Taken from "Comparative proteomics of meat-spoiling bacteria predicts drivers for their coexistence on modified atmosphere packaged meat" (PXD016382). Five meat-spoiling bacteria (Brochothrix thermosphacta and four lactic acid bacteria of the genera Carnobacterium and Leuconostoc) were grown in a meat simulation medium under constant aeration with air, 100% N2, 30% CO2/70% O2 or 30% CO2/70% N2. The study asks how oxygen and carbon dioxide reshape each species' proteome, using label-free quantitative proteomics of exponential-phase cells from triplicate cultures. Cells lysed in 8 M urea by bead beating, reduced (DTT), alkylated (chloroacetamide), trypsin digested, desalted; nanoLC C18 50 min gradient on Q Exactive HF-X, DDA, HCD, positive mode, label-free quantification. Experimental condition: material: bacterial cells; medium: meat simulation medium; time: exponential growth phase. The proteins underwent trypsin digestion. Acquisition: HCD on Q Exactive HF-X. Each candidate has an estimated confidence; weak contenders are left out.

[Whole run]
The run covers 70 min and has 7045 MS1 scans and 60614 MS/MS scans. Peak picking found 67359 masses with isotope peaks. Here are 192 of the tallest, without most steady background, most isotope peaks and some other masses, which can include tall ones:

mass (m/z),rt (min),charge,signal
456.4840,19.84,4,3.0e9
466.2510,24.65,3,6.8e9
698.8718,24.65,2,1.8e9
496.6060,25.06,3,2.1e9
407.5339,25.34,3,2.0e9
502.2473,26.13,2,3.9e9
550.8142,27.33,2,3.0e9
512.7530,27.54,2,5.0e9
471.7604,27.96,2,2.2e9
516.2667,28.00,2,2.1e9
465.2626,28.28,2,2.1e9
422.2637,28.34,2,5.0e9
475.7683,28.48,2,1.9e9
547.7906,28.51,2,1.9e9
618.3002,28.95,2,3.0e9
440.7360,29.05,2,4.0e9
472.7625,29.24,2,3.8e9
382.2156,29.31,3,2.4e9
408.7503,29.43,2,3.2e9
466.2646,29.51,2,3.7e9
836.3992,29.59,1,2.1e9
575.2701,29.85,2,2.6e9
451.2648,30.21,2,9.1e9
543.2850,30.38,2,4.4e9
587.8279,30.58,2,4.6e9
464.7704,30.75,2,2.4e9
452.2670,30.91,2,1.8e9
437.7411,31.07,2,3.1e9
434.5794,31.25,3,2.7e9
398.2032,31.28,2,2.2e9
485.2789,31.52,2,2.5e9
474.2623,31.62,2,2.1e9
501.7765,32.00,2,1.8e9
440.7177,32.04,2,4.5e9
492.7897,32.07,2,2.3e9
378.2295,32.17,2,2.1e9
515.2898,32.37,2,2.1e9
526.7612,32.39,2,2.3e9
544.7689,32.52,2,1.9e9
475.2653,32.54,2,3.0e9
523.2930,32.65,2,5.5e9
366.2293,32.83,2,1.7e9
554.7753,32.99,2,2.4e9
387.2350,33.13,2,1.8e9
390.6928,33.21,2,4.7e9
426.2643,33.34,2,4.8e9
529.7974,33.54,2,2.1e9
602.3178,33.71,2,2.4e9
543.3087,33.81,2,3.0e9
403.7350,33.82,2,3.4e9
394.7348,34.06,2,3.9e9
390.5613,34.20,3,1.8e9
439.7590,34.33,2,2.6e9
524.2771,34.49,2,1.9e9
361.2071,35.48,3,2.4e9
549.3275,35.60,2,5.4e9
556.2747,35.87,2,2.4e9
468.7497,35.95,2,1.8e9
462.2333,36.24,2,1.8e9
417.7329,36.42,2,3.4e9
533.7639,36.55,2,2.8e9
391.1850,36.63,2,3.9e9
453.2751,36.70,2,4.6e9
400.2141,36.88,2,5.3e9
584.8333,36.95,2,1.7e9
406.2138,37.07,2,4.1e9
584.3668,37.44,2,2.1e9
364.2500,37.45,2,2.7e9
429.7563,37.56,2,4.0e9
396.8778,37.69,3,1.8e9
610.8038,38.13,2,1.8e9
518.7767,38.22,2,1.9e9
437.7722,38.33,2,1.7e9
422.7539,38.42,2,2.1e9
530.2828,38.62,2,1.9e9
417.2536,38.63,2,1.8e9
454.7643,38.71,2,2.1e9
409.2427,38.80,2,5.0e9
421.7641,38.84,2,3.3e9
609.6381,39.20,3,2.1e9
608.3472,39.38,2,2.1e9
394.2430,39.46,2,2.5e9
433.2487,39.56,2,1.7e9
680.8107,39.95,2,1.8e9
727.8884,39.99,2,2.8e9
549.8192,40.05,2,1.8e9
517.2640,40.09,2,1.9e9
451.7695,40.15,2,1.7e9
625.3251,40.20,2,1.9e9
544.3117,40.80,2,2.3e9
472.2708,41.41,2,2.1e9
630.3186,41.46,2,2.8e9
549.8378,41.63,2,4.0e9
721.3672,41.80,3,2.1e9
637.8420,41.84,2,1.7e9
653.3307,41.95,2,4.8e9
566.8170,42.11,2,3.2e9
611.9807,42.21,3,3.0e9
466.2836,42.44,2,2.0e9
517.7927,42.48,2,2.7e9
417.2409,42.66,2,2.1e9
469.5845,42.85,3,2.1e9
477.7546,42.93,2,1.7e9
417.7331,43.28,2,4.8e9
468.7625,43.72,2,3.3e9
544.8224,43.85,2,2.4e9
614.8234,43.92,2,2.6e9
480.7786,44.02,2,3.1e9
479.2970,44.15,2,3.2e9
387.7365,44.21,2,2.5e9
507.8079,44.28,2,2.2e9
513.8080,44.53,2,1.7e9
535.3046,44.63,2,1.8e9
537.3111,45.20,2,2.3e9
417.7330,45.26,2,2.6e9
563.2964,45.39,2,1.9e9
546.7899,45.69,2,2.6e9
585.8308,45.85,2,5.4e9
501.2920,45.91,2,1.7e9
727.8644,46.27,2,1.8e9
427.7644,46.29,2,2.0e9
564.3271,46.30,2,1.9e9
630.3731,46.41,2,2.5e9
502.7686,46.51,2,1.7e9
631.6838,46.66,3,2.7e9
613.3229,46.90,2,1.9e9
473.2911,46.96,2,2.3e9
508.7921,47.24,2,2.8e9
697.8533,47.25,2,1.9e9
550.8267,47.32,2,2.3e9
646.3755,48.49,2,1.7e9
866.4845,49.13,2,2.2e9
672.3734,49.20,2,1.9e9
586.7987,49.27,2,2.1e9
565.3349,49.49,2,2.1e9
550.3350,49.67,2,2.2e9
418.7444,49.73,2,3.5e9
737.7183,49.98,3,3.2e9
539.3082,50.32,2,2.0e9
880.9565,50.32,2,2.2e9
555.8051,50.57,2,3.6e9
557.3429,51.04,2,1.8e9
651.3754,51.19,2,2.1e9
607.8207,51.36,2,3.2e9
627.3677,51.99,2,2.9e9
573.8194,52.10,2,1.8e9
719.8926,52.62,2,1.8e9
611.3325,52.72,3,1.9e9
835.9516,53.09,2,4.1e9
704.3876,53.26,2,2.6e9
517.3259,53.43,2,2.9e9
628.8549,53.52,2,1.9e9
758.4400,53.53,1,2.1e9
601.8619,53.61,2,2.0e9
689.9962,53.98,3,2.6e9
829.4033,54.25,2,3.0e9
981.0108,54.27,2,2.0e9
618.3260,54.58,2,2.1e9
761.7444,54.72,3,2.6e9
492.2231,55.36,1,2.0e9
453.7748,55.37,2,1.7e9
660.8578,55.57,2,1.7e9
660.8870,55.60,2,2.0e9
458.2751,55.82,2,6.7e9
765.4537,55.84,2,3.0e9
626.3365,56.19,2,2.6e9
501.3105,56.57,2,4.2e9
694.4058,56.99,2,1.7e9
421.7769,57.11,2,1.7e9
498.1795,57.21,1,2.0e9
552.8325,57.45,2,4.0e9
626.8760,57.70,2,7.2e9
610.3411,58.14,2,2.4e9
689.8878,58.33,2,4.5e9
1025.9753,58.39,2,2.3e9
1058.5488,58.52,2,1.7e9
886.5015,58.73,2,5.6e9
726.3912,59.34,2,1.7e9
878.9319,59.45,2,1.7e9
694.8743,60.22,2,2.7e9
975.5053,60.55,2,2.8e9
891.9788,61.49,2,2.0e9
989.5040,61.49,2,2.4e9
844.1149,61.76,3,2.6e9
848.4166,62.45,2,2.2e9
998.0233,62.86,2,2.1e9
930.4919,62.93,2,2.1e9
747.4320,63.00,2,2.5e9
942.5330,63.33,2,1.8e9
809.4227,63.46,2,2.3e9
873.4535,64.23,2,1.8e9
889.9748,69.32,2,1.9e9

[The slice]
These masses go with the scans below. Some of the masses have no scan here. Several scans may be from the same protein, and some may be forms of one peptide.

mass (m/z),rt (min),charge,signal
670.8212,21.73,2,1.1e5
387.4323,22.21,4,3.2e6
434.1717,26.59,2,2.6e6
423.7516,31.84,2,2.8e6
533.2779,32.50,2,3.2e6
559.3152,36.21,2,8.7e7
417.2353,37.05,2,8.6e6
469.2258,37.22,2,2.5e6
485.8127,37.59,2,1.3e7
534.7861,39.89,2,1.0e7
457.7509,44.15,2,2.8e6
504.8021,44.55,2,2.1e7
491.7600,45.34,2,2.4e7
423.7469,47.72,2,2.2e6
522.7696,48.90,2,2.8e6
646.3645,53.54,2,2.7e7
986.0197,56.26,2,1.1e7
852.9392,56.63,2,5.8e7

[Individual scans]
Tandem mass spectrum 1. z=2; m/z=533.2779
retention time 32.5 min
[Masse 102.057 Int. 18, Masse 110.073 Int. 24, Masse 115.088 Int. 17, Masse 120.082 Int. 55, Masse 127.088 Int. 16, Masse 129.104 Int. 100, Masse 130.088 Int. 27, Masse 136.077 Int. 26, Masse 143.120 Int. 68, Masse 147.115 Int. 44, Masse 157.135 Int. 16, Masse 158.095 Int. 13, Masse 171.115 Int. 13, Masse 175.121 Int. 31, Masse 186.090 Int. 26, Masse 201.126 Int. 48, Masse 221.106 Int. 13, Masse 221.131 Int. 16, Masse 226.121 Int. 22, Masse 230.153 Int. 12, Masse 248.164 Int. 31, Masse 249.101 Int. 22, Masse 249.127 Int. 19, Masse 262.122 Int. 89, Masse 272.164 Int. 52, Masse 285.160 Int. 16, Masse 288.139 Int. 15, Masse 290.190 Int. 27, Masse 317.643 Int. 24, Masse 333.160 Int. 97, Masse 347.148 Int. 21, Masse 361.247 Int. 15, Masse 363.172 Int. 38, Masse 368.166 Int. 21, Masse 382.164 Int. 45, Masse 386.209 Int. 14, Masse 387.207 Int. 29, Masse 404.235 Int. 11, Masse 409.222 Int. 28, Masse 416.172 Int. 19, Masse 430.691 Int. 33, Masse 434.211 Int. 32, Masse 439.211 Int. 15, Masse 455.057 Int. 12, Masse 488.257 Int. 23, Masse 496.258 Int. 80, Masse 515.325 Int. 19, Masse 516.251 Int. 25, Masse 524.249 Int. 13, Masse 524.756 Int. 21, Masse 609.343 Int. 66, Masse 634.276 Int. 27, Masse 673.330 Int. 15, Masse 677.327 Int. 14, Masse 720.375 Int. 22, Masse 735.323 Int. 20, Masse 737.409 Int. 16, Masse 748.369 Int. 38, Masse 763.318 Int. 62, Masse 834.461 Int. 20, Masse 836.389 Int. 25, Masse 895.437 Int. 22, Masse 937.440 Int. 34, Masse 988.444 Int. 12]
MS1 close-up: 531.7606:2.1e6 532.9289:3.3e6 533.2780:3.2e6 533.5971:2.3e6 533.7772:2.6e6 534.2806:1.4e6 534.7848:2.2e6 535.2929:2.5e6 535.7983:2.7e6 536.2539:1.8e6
Best match: KTYFSYEK, very likely, 90%
Assignments: 102.057 imm. E; 120.082 imm. F; 129.104 y1-H2O; 130.088 y1-NH3; 136.077 imm. Y; 147.115 y1; 230.153 b2; 524.756 parent-NH3++; 673.330 y5; 836.389 y6; 937.440 y7

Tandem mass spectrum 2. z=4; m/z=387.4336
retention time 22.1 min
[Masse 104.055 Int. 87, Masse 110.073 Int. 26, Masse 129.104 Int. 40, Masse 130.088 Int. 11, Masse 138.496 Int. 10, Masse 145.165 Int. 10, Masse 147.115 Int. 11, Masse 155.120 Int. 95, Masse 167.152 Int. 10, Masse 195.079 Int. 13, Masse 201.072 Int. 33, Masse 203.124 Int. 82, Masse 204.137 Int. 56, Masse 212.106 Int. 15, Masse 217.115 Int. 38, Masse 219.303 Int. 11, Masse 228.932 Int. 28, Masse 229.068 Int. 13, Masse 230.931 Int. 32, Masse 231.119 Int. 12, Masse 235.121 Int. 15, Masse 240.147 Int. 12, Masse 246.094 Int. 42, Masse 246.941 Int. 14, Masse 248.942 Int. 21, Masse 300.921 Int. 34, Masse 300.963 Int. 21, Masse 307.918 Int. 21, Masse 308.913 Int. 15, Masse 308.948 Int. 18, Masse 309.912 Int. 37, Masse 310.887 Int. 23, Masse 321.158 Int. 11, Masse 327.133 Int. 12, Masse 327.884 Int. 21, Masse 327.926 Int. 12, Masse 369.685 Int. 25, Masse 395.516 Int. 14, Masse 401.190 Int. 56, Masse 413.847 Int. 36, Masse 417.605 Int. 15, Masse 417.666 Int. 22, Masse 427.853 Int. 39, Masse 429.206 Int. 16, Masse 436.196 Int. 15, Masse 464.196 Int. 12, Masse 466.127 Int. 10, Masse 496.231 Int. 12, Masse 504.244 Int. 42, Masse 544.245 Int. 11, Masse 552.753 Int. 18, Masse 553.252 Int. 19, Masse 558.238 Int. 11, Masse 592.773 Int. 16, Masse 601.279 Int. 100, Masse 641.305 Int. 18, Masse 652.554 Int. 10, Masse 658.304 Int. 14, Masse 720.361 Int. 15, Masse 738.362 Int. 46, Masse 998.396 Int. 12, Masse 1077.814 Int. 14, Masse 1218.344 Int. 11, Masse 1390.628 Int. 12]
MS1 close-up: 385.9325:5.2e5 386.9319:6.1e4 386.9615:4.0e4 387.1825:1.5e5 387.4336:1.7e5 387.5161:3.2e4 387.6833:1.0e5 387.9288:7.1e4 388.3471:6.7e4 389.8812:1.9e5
Best match: none found

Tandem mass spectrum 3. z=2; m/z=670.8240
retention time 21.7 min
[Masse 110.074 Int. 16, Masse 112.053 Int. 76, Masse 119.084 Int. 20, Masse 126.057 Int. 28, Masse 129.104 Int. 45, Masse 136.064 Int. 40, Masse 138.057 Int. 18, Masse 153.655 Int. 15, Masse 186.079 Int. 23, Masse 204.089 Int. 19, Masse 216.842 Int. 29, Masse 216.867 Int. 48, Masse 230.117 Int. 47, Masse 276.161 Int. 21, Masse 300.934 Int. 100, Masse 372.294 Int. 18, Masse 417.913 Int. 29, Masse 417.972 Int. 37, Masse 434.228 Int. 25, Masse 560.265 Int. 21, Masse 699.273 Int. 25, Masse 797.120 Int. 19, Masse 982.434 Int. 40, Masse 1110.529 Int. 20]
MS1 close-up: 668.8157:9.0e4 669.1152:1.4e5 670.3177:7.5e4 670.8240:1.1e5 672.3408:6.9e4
Best match: no confident match

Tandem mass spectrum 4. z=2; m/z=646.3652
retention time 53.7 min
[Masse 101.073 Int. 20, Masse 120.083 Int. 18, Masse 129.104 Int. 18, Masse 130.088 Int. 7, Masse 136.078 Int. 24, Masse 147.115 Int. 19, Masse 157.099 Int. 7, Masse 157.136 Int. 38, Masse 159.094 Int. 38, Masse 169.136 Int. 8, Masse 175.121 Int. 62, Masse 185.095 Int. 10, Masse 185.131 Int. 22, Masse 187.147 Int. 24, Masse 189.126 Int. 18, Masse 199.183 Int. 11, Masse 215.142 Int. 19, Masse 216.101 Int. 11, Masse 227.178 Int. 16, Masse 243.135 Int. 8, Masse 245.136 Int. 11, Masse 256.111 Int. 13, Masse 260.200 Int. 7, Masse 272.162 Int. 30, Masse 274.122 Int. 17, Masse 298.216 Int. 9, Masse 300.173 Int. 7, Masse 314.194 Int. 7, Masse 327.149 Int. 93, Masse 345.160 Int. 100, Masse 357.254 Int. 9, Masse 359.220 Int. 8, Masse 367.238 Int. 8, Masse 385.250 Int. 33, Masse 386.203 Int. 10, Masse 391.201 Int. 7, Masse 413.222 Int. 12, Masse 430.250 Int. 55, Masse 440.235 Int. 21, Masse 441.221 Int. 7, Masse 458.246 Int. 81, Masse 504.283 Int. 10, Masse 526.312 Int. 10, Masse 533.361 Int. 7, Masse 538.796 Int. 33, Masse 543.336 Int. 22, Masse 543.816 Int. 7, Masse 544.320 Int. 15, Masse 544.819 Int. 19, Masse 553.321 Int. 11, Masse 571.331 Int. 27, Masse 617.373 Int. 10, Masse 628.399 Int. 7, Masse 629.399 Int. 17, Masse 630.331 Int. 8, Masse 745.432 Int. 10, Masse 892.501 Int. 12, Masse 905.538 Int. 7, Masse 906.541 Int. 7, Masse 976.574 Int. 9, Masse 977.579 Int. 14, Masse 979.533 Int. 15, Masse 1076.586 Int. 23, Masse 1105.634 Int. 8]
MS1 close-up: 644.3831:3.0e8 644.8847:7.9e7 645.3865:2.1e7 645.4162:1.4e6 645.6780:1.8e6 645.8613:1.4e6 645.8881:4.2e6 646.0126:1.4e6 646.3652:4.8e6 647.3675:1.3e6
Best match: LTPSFQILTDR isolated at M+1, near certain, 99%
Assignments: 101.073 imm. Q; 120.083 imm. F; 175.121 y1; 187.147 a2; 215.142 b2; 391.201 y3; 504.283 y4; 538.796 y9++; 617.373 y5; 745.432 y6; 892.501 y7; 979.533 y8; 1076.586 y9

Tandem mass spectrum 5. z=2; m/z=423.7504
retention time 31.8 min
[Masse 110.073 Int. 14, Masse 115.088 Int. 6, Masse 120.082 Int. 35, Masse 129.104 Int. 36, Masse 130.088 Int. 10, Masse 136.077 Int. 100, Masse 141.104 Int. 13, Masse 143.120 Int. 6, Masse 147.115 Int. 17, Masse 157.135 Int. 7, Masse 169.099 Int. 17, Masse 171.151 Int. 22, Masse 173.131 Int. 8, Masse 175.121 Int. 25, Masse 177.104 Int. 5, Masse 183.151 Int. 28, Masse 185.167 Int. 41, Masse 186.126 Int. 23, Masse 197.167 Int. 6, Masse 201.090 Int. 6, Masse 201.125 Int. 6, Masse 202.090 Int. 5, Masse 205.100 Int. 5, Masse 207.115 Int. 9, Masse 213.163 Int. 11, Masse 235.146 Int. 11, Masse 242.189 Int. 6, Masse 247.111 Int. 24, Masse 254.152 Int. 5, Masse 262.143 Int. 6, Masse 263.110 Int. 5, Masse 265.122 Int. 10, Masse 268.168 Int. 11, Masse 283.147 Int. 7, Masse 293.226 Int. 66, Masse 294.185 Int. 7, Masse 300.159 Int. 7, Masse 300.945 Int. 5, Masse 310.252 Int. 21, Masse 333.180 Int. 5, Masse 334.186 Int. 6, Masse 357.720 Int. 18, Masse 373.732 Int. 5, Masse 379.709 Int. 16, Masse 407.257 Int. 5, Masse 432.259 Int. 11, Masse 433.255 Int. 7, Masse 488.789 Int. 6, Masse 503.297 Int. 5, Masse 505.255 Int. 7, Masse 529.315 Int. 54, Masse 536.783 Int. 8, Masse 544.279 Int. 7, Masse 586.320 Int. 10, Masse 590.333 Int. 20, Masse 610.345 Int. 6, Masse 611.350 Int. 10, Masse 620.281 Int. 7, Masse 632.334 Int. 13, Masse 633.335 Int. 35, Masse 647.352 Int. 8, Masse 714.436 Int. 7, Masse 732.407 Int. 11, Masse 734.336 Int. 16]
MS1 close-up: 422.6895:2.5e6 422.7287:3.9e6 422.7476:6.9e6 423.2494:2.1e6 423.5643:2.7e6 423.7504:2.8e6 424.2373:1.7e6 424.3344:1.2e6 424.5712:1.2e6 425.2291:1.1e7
Best match: KANTERK, toss-up, 40%; or anything else, toss-up, 60%
Assignments: 129.104 y1-H2O; 130.088 y1-NH3; 147.115 y1; 432.259 y3; 544.279 b5; 647.352 y5

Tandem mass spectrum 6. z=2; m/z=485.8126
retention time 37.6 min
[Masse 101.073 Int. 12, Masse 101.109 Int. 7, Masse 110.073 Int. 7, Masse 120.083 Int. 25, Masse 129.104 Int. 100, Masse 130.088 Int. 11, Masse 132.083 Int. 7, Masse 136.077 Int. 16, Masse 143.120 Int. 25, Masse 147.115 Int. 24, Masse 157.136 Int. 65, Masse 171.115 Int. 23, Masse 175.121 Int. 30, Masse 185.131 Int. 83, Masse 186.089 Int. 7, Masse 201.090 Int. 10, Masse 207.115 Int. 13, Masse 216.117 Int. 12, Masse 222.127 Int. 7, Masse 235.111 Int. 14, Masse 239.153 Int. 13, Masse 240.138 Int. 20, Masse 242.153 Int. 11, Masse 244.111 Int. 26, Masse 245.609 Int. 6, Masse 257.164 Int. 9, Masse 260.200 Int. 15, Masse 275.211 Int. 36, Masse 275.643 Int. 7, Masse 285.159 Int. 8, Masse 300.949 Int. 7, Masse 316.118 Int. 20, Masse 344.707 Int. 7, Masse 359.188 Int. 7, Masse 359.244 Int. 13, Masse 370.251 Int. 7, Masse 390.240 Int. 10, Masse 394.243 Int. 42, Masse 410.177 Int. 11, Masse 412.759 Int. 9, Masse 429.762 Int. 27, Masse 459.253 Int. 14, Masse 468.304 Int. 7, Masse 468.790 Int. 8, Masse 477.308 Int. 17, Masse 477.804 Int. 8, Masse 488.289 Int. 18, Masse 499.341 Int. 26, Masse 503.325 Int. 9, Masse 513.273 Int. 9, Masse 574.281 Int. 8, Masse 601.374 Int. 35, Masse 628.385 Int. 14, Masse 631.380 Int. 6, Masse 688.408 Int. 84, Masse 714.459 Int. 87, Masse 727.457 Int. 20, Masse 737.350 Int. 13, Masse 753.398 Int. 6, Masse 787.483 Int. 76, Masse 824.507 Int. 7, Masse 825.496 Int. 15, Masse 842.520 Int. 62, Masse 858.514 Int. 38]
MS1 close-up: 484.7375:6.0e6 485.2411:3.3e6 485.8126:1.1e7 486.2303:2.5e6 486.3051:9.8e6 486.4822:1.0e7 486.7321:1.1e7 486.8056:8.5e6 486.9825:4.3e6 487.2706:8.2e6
Best match: KQLLEAIR, near certain, 99%
Assignments: 101.073 imm. Q; 101.109 a1; 175.121 y1; 239.153 b2-H2O; 240.138 b2-NH3; 257.164 b2; 359.244 y3; 370.251 b3; 390.240 b7-NH3++; 412.759 y7-H2O++; 488.289 y4; 601.374 y5; 714.459 y6; 824.507 y7-H2O; 825.496 y7-NH3; 842.520 y7

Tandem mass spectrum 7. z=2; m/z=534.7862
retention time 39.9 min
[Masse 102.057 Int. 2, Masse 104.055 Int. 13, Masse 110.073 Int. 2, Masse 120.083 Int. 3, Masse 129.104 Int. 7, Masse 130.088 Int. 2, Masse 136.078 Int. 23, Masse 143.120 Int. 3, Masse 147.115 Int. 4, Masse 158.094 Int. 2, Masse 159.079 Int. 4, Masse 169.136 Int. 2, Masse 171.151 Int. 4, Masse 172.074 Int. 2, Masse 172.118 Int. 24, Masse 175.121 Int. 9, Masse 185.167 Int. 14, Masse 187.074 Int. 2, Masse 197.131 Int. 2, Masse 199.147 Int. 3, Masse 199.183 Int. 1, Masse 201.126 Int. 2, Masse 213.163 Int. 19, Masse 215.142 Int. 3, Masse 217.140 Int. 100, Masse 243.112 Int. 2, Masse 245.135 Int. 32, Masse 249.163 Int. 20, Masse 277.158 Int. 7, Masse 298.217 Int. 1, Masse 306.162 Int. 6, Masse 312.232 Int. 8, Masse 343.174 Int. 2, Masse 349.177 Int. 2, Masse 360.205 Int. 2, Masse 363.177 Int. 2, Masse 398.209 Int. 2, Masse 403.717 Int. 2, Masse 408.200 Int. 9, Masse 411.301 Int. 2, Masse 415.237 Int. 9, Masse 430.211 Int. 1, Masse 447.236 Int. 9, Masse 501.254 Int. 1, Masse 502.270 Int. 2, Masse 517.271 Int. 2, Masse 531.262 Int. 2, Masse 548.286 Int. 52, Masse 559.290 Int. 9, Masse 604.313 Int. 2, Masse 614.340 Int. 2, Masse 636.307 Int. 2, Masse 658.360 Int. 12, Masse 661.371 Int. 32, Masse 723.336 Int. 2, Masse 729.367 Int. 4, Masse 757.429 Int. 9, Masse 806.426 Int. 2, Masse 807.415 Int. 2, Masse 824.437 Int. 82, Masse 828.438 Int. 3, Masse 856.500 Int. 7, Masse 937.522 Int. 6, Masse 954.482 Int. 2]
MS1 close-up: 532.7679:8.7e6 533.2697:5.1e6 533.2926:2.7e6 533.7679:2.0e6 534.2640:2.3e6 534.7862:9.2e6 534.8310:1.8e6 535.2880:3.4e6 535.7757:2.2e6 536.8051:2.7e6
Best match: MIYITSNAR, near certain, 99%
Assignments: 104.055 imm. M; 136.078 imm. Y; 158.094 y1-NH3; 175.121 y1; 197.131 internal-IT-H2O; 215.142 internal-IT; 217.140 a2; 245.135 b2; 249.163 internal-IY-CO; 277.158 internal-IY; 343.174 y3-NH3; 360.205 y3; 403.717 y7-H2O++; 408.200 b3; 430.211 y4-NH3; 447.236 y4; 531.262 y5-NH3; 548.286 y5; 661.371 y6; 806.426 y7-H2O; 807.415 y7-NH3; 824.437 y7; 937.522 y8
Apparently also in the isolation window: VLVVVGSPGNK [z=2] - 147.115 y1; 213.163 b2; 312.232 b3; 411.301 b4; 415.237 y4; 502.270 y5; 559.290 y6; 658.360 y7; 757.429 y8; 856.500 y9

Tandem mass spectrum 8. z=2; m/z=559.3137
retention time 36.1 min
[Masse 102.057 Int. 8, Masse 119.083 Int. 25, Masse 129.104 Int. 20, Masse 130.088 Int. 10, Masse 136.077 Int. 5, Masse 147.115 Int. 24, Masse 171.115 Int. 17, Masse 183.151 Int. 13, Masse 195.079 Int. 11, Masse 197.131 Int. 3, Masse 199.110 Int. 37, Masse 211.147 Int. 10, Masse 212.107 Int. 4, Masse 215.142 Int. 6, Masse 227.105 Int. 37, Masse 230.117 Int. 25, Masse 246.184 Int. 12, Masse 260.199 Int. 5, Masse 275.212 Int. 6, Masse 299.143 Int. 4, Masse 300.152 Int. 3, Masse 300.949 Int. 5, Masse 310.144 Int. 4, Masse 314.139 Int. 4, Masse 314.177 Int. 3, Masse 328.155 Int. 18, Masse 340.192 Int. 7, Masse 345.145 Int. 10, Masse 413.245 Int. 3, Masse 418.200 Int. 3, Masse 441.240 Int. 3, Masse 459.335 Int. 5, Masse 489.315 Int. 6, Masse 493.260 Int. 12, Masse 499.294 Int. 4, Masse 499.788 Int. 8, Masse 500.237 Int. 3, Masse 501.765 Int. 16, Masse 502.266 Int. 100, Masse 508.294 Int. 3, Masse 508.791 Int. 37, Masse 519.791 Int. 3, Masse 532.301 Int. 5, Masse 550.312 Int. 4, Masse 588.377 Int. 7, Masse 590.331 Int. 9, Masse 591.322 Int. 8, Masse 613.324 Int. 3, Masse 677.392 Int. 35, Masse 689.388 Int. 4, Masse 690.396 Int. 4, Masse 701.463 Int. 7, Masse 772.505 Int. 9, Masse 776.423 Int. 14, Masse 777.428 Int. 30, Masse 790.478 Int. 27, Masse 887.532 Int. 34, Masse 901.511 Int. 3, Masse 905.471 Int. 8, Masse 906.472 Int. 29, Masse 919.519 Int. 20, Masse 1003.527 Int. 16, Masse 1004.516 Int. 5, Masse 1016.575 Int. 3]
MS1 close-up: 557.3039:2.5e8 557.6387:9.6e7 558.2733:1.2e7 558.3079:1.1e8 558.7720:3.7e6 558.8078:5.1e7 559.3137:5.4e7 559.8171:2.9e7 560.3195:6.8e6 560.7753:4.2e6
Best match: TPEISTTQIK, near certain, 99%
Assignments: 102.057 imm. E; 129.104 y1-H2O; 130.088 y1-NH3; 147.115 y1; 171.115 a2; 199.110 b2; 260.199 y2; 310.144 b3-H2O; 328.155 b3; 340.192 internal-PEI; 413.245 a4; 418.200 internal-STTQ; 441.240 b4; 499.788 y9-H2O++; 508.791 y9++; 550.312 parent-H2O++; 677.392 y6; 790.478 y7; 901.511 y8-H2O; 919.519 y8; 1016.575 y9

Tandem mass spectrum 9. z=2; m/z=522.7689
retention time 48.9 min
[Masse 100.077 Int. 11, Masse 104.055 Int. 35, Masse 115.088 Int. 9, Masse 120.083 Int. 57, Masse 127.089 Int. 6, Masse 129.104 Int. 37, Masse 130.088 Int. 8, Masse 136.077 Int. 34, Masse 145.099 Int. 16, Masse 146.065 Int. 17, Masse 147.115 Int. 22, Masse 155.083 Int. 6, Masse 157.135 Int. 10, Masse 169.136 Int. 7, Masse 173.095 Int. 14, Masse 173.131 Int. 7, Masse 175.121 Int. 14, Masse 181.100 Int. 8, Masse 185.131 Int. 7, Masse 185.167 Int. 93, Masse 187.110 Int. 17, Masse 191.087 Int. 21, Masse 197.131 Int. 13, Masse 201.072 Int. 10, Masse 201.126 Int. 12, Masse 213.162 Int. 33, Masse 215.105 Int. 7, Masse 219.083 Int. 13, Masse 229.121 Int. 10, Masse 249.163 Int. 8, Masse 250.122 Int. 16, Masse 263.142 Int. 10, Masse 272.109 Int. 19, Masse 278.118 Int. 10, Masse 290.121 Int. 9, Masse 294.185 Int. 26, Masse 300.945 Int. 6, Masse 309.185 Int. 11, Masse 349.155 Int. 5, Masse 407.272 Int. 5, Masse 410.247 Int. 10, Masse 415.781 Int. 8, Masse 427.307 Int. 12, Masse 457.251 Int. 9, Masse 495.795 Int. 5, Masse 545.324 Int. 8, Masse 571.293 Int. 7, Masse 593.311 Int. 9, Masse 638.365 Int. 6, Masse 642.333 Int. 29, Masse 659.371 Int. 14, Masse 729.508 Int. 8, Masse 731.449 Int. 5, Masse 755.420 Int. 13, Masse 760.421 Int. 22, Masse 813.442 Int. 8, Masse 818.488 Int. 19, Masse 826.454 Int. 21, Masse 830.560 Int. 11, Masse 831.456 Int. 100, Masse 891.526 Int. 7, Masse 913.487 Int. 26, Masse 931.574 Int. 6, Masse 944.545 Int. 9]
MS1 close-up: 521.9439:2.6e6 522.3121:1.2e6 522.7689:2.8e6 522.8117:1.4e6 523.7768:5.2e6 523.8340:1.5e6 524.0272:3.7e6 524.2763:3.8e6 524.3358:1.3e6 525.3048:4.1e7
Best match: MSAIANYFK, near certain, 99%
Assignments: 104.055 imm. M; 120.083 imm. F; 129.104 y1-H2O; 130.088 y1-NH3; 136.077 imm. Y; 147.115 y1; 191.087 a2; 201.072 b2-H2O; 219.083 b2; 272.109 b3-H2O; 290.121 b3; 294.185 y2; 349.155 internal-ANY; 457.251 y3; 571.293 y4; 642.333 y5; 755.420 y6; 826.454 y7; 913.487 y8
Apparently also in the isolation window: VIATNWLAR [z=2] - 175.121 y1; 213.162 b2; 545.324 y4; 659.371 y5; 760.421 y6; 831.456 y7; 944.545 y8

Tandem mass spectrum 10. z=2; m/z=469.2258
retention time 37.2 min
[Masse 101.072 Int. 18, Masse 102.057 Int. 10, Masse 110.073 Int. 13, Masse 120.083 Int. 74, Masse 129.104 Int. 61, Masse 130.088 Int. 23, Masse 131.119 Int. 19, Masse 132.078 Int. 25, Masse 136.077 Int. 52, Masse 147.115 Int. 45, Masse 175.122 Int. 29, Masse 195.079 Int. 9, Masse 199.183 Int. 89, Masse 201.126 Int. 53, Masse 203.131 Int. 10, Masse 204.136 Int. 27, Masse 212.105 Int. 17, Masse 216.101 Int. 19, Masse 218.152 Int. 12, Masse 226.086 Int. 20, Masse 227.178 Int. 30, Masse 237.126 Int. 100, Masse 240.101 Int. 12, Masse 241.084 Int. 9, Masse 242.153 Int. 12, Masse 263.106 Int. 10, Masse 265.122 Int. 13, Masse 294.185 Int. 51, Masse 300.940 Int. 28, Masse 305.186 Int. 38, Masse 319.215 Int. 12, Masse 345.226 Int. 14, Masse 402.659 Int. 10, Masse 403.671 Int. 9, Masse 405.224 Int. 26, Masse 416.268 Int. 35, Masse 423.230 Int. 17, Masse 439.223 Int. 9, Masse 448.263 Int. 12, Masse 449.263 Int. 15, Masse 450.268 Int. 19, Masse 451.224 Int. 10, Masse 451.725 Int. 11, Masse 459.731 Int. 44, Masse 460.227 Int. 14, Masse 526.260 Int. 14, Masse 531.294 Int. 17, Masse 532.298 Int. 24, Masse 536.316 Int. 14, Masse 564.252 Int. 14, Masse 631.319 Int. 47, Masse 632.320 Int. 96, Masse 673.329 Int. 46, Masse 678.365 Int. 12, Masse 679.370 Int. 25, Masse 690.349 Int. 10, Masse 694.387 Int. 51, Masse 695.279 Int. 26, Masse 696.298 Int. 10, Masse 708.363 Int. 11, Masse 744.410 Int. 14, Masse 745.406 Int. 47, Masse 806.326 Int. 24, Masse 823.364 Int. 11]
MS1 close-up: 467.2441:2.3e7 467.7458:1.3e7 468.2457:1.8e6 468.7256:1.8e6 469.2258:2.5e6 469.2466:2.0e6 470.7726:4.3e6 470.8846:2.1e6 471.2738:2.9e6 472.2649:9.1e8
Best match: TYFSYEK, near certain, 99%
Assignments: 102.057 imm. E; 120.083 imm. F; 129.104 y1-H2O; 130.088 y1-NH3; 136.077 imm. Y; 147.115 y1; 237.126 a2; 265.122 b2; 439.223 y3; 526.260 y4; 673.329 y5

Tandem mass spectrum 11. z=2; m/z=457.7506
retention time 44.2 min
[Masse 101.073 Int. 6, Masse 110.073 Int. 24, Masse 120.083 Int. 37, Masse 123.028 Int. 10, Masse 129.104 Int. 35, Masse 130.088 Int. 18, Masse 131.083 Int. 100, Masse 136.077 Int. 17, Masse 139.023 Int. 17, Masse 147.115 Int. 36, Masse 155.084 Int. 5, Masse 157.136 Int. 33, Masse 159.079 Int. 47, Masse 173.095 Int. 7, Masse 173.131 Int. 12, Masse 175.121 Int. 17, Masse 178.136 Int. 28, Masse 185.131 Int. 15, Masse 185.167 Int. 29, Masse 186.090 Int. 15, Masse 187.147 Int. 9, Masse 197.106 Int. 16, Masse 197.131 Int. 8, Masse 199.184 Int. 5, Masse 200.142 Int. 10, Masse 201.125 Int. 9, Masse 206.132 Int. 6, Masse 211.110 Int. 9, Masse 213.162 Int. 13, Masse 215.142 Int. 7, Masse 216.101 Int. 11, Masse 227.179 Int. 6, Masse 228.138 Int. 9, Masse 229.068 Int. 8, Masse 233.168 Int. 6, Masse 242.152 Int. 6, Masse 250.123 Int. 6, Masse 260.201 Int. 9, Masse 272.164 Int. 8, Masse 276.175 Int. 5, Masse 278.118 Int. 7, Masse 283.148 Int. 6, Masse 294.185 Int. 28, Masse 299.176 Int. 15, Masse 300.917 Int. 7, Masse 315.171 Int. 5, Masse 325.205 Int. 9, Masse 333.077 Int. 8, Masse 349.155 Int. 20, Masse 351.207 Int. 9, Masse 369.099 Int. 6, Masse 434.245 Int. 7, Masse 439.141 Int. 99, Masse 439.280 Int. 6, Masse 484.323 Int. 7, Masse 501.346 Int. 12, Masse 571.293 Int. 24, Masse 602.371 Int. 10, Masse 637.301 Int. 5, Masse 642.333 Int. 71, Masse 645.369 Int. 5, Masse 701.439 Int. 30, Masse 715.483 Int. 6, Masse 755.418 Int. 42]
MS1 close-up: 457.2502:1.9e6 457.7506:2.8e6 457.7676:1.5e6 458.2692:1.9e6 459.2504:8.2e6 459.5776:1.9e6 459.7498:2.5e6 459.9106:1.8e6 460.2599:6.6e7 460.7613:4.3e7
Best match: SAIANYFK isolated at M+1, near certain, 98%
Assignments: 120.083 imm. F; 129.104 y1-H2O; 130.088 y1-NH3; 131.083 a2; 136.077 imm. Y; 147.115 y1; 159.079 b2; 272.164 b3; 276.175 y2-H2O; 294.185 y2; 299.176 internal-IAN; 349.155 internal-ANY; 571.293 y4; 642.333 y5; 755.418 y6

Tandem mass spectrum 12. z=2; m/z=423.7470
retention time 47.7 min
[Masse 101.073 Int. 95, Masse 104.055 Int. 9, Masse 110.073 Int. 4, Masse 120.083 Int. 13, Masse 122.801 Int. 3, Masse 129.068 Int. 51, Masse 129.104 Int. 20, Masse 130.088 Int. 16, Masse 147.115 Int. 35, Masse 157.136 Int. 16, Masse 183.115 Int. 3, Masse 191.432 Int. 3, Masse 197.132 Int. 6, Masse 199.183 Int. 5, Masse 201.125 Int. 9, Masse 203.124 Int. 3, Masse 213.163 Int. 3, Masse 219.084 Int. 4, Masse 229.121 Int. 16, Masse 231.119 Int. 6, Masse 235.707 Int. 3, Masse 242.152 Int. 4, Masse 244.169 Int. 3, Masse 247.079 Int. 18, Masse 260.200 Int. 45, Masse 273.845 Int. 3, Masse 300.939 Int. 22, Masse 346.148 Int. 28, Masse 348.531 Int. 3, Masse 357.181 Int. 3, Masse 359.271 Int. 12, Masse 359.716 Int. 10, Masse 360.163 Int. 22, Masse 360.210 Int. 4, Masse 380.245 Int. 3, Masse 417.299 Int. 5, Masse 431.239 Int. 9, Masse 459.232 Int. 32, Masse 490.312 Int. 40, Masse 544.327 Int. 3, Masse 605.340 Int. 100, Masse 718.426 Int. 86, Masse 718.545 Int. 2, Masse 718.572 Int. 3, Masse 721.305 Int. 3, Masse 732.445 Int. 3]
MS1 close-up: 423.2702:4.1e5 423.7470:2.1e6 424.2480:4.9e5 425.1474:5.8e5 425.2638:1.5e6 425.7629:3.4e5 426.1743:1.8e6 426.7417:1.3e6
Best match: GALDMVIK, near certain, 99%
Assignments: 101.073 a2; 104.055 imm. M; 129.068 b2; 129.104 y1-H2O; 130.088 y1-NH3; 147.115 y1; 201.125 internal-LD-CO; 203.124 internal-MV-CO; 213.163 internal-VI; 219.084 internal-DM-CO; 229.121 internal-LD; 231.119 internal-MV; 242.152 b3; 247.079 internal-DM; 260.200 y2; 346.148 internal-DMV; 357.181 b4; 359.271 y3; 359.716 y6++; 360.163 internal-LDM; 459.232 internal-LDMV; 490.312 y4; 605.340 y5; 718.426 y6

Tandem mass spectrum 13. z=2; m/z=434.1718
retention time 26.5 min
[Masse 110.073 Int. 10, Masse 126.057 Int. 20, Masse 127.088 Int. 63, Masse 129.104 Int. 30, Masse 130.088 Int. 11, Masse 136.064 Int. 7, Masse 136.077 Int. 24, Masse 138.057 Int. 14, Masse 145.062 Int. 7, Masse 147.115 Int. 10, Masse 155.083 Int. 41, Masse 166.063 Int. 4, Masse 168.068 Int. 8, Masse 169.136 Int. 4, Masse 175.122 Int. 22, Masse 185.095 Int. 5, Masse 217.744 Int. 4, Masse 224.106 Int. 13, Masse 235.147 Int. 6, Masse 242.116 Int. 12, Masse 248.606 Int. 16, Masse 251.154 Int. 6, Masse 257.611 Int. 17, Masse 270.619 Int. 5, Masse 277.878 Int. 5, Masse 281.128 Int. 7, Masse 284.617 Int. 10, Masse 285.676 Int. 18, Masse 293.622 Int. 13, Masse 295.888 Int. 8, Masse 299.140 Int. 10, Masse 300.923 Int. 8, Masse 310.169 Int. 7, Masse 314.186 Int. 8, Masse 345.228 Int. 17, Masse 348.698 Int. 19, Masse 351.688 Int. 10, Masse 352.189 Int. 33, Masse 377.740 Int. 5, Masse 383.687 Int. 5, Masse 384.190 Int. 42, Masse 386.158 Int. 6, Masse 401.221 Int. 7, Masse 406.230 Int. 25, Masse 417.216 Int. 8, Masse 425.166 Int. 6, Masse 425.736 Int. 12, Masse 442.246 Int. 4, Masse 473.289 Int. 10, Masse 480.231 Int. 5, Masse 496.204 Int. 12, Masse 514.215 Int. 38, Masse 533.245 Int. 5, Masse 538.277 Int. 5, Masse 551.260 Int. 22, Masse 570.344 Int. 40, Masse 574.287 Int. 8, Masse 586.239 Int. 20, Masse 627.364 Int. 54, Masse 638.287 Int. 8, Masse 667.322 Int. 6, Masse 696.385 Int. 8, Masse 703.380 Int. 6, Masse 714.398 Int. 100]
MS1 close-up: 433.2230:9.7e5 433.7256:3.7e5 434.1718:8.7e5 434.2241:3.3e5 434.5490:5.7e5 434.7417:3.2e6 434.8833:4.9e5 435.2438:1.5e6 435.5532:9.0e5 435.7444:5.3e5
Best match: unidentified

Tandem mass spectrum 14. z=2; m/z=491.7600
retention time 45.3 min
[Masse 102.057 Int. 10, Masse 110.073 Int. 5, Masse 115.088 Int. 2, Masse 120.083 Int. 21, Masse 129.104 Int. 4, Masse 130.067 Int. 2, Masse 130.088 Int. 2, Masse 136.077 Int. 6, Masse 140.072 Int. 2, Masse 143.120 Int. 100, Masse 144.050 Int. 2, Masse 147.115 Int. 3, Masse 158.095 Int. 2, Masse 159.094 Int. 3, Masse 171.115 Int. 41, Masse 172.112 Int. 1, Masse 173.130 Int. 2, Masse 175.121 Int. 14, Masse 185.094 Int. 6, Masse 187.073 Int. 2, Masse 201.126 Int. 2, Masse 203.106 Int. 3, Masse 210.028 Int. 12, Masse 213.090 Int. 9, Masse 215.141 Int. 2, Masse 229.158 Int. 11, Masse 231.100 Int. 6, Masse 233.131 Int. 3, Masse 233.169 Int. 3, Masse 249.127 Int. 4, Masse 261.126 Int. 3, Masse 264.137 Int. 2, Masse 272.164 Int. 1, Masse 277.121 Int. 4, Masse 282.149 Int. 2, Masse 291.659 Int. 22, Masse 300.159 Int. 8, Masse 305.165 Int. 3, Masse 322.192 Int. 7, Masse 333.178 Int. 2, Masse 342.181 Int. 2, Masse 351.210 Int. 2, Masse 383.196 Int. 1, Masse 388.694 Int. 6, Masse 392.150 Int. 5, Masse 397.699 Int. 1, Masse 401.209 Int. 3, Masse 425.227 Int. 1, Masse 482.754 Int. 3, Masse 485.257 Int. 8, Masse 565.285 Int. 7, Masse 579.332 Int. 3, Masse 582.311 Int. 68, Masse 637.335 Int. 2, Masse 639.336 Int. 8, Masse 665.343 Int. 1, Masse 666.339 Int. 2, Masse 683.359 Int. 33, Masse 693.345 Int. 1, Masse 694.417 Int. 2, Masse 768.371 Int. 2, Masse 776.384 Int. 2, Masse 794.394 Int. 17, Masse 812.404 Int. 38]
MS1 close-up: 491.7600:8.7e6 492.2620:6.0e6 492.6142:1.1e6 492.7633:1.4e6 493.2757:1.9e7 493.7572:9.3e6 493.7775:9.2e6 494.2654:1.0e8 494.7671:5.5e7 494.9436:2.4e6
Best match: not identified

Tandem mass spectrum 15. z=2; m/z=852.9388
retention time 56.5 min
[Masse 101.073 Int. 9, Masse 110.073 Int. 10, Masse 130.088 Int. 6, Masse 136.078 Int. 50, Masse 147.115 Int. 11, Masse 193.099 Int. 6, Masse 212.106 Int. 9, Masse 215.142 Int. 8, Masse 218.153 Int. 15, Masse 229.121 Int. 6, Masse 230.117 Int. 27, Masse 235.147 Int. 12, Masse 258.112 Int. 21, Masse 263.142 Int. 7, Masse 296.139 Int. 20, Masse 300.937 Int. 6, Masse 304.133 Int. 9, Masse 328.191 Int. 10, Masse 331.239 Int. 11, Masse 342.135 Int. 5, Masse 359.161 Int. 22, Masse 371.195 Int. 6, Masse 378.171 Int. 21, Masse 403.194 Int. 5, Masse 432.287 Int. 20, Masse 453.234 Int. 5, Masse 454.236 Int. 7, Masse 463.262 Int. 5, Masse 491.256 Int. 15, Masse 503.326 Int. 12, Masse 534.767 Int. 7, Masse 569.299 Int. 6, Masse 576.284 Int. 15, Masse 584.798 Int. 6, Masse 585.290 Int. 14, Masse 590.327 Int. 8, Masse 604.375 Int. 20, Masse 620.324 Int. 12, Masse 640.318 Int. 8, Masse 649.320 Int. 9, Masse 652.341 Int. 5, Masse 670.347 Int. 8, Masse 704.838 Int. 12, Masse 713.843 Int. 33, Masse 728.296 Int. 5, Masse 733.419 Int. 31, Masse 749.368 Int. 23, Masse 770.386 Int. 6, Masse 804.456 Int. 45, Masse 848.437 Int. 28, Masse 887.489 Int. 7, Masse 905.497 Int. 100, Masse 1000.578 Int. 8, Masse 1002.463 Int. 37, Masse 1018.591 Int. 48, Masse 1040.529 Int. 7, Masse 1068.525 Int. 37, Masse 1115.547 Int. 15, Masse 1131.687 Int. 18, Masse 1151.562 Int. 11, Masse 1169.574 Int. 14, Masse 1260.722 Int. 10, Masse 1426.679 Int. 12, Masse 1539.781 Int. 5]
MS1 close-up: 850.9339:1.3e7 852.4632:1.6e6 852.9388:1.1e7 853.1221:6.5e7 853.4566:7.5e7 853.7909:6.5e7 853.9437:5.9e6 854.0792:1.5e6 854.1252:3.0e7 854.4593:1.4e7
Best match: YVDLVIPEEAWDQK, near certain, 99%
Assignments: 101.073 imm. Q; 130.088 y1-NH3; 136.078 imm. Y; 147.115 y1; 235.147 a2; 263.142 b2; 328.191 internal-VDL; 378.171 b3; 463.262 a4; 491.256 b4; 576.284 y4; 590.327 b5; 728.296 internal-PEEAWD; 1002.463 y8; 1115.547 y9
Apparently also in the isolation window: SAHPNIEVGYTQELLTAETATLAK [z=3] - 218.153 y2; 296.139 b3; 331.239 y3; 432.287 y4; 503.326 y5; 604.375 y6; 620.324 b6; 733.419 y7; 749.368 b7; 804.456 y8; 848.437 b8; 1018.591 y10; 1068.525 b10; 1169.574 b11; 1260.722 y12; 1426.679 b13

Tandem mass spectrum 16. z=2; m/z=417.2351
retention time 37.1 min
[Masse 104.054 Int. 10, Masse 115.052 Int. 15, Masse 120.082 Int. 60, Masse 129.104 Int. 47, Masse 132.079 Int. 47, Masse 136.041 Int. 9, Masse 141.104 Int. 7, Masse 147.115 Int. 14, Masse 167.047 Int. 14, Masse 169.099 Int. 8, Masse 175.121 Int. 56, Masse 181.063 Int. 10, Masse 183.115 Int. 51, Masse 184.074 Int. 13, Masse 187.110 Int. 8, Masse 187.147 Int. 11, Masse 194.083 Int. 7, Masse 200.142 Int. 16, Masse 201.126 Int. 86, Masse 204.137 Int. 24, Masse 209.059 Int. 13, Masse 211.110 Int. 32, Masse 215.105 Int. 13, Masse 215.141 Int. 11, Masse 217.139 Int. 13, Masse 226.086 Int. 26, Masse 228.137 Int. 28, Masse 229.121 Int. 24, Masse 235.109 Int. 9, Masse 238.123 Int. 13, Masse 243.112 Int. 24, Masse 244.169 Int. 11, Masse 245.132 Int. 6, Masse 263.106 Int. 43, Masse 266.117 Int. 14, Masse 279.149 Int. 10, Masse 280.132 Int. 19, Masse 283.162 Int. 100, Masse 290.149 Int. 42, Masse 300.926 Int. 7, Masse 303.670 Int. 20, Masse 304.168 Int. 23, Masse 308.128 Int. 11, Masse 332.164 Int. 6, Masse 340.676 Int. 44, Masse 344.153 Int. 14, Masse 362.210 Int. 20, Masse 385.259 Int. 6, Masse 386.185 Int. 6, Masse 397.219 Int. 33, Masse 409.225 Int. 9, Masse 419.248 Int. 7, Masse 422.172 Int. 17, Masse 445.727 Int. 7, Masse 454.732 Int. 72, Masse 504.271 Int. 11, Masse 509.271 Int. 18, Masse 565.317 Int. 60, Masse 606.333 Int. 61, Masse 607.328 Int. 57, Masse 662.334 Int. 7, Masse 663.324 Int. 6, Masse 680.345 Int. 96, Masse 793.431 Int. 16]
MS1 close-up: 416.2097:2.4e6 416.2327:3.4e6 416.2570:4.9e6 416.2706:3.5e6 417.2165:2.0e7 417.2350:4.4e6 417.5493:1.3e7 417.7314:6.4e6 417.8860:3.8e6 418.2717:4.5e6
Best match: LNPFSQK, very likely, 90%
Assignments: 120.082 imm. F; 129.104 y1-H2O; 147.115 y1; 200.142 a2; 211.110 b2-NH3; 228.137 b2; 303.670 y5++; 362.210 y3; 606.333 y5

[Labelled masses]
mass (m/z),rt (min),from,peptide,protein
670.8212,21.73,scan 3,unassigned,-
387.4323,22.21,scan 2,unassigned,-
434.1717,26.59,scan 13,unassigned,-
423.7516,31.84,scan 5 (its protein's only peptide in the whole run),KANTERK (only a guess),"DNA translocase stage III sporulation protein (A0A7Z8CYU1), if the peptide is right (rests on one peptide)"
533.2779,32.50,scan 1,KTYFSYEK,tagD
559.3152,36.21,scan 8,TPEISTTQIK,tagD
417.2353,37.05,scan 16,LNPFSQK,uppP
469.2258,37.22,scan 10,TYFSYEK,tagD
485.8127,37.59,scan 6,KQLLEAIR,tagD
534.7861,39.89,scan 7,MIYITSNAR,YitT family protein (A0A9Q3SVR9)
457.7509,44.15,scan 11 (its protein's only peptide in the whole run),SAIANYFK isolated at M+1,Xanthine/uracil/thiamine/ascorbate permease family protein (A0ABP2B198) (rests on one peptide)
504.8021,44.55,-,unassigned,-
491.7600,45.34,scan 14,unassigned,-
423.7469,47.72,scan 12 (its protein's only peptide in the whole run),GALDMVIK,citD (rests on one peptide)
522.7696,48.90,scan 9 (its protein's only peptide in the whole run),MSAIANYFK,Xanthine/uracil/thiamine/ascorbate permease family protein (A0ABP2B198) (rests on one peptide)
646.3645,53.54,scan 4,LTPSFQILTDR isolated at M+1,YitT family protein (A0A9Q3SVR9)
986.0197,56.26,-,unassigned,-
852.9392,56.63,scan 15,YVDLVIPEEAWDQK,tagD

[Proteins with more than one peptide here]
- Scans 1, 6, 8, 10 and 15: 5 peptides of Glycerol-3-phosphate cytidylyltransferase (tagD, A0A9Q3XTS3). These scans cover residues 48-55, 57-78 and 117-126 of its 143 residues.
- Scans 4 and 7: 2 peptides of YitT family protein (C122C_1459, A0A9Q3SVR9). These scans cover residues 95-105 and 198-206 of its 277 residues.
- Scans 9 and 11: 2 peptides of Xanthine/uracil/thiamine/ascorbate permease family protein (C122C_1941, A0ABP2B198). These scans cover residues 1-9 of its 435 residues.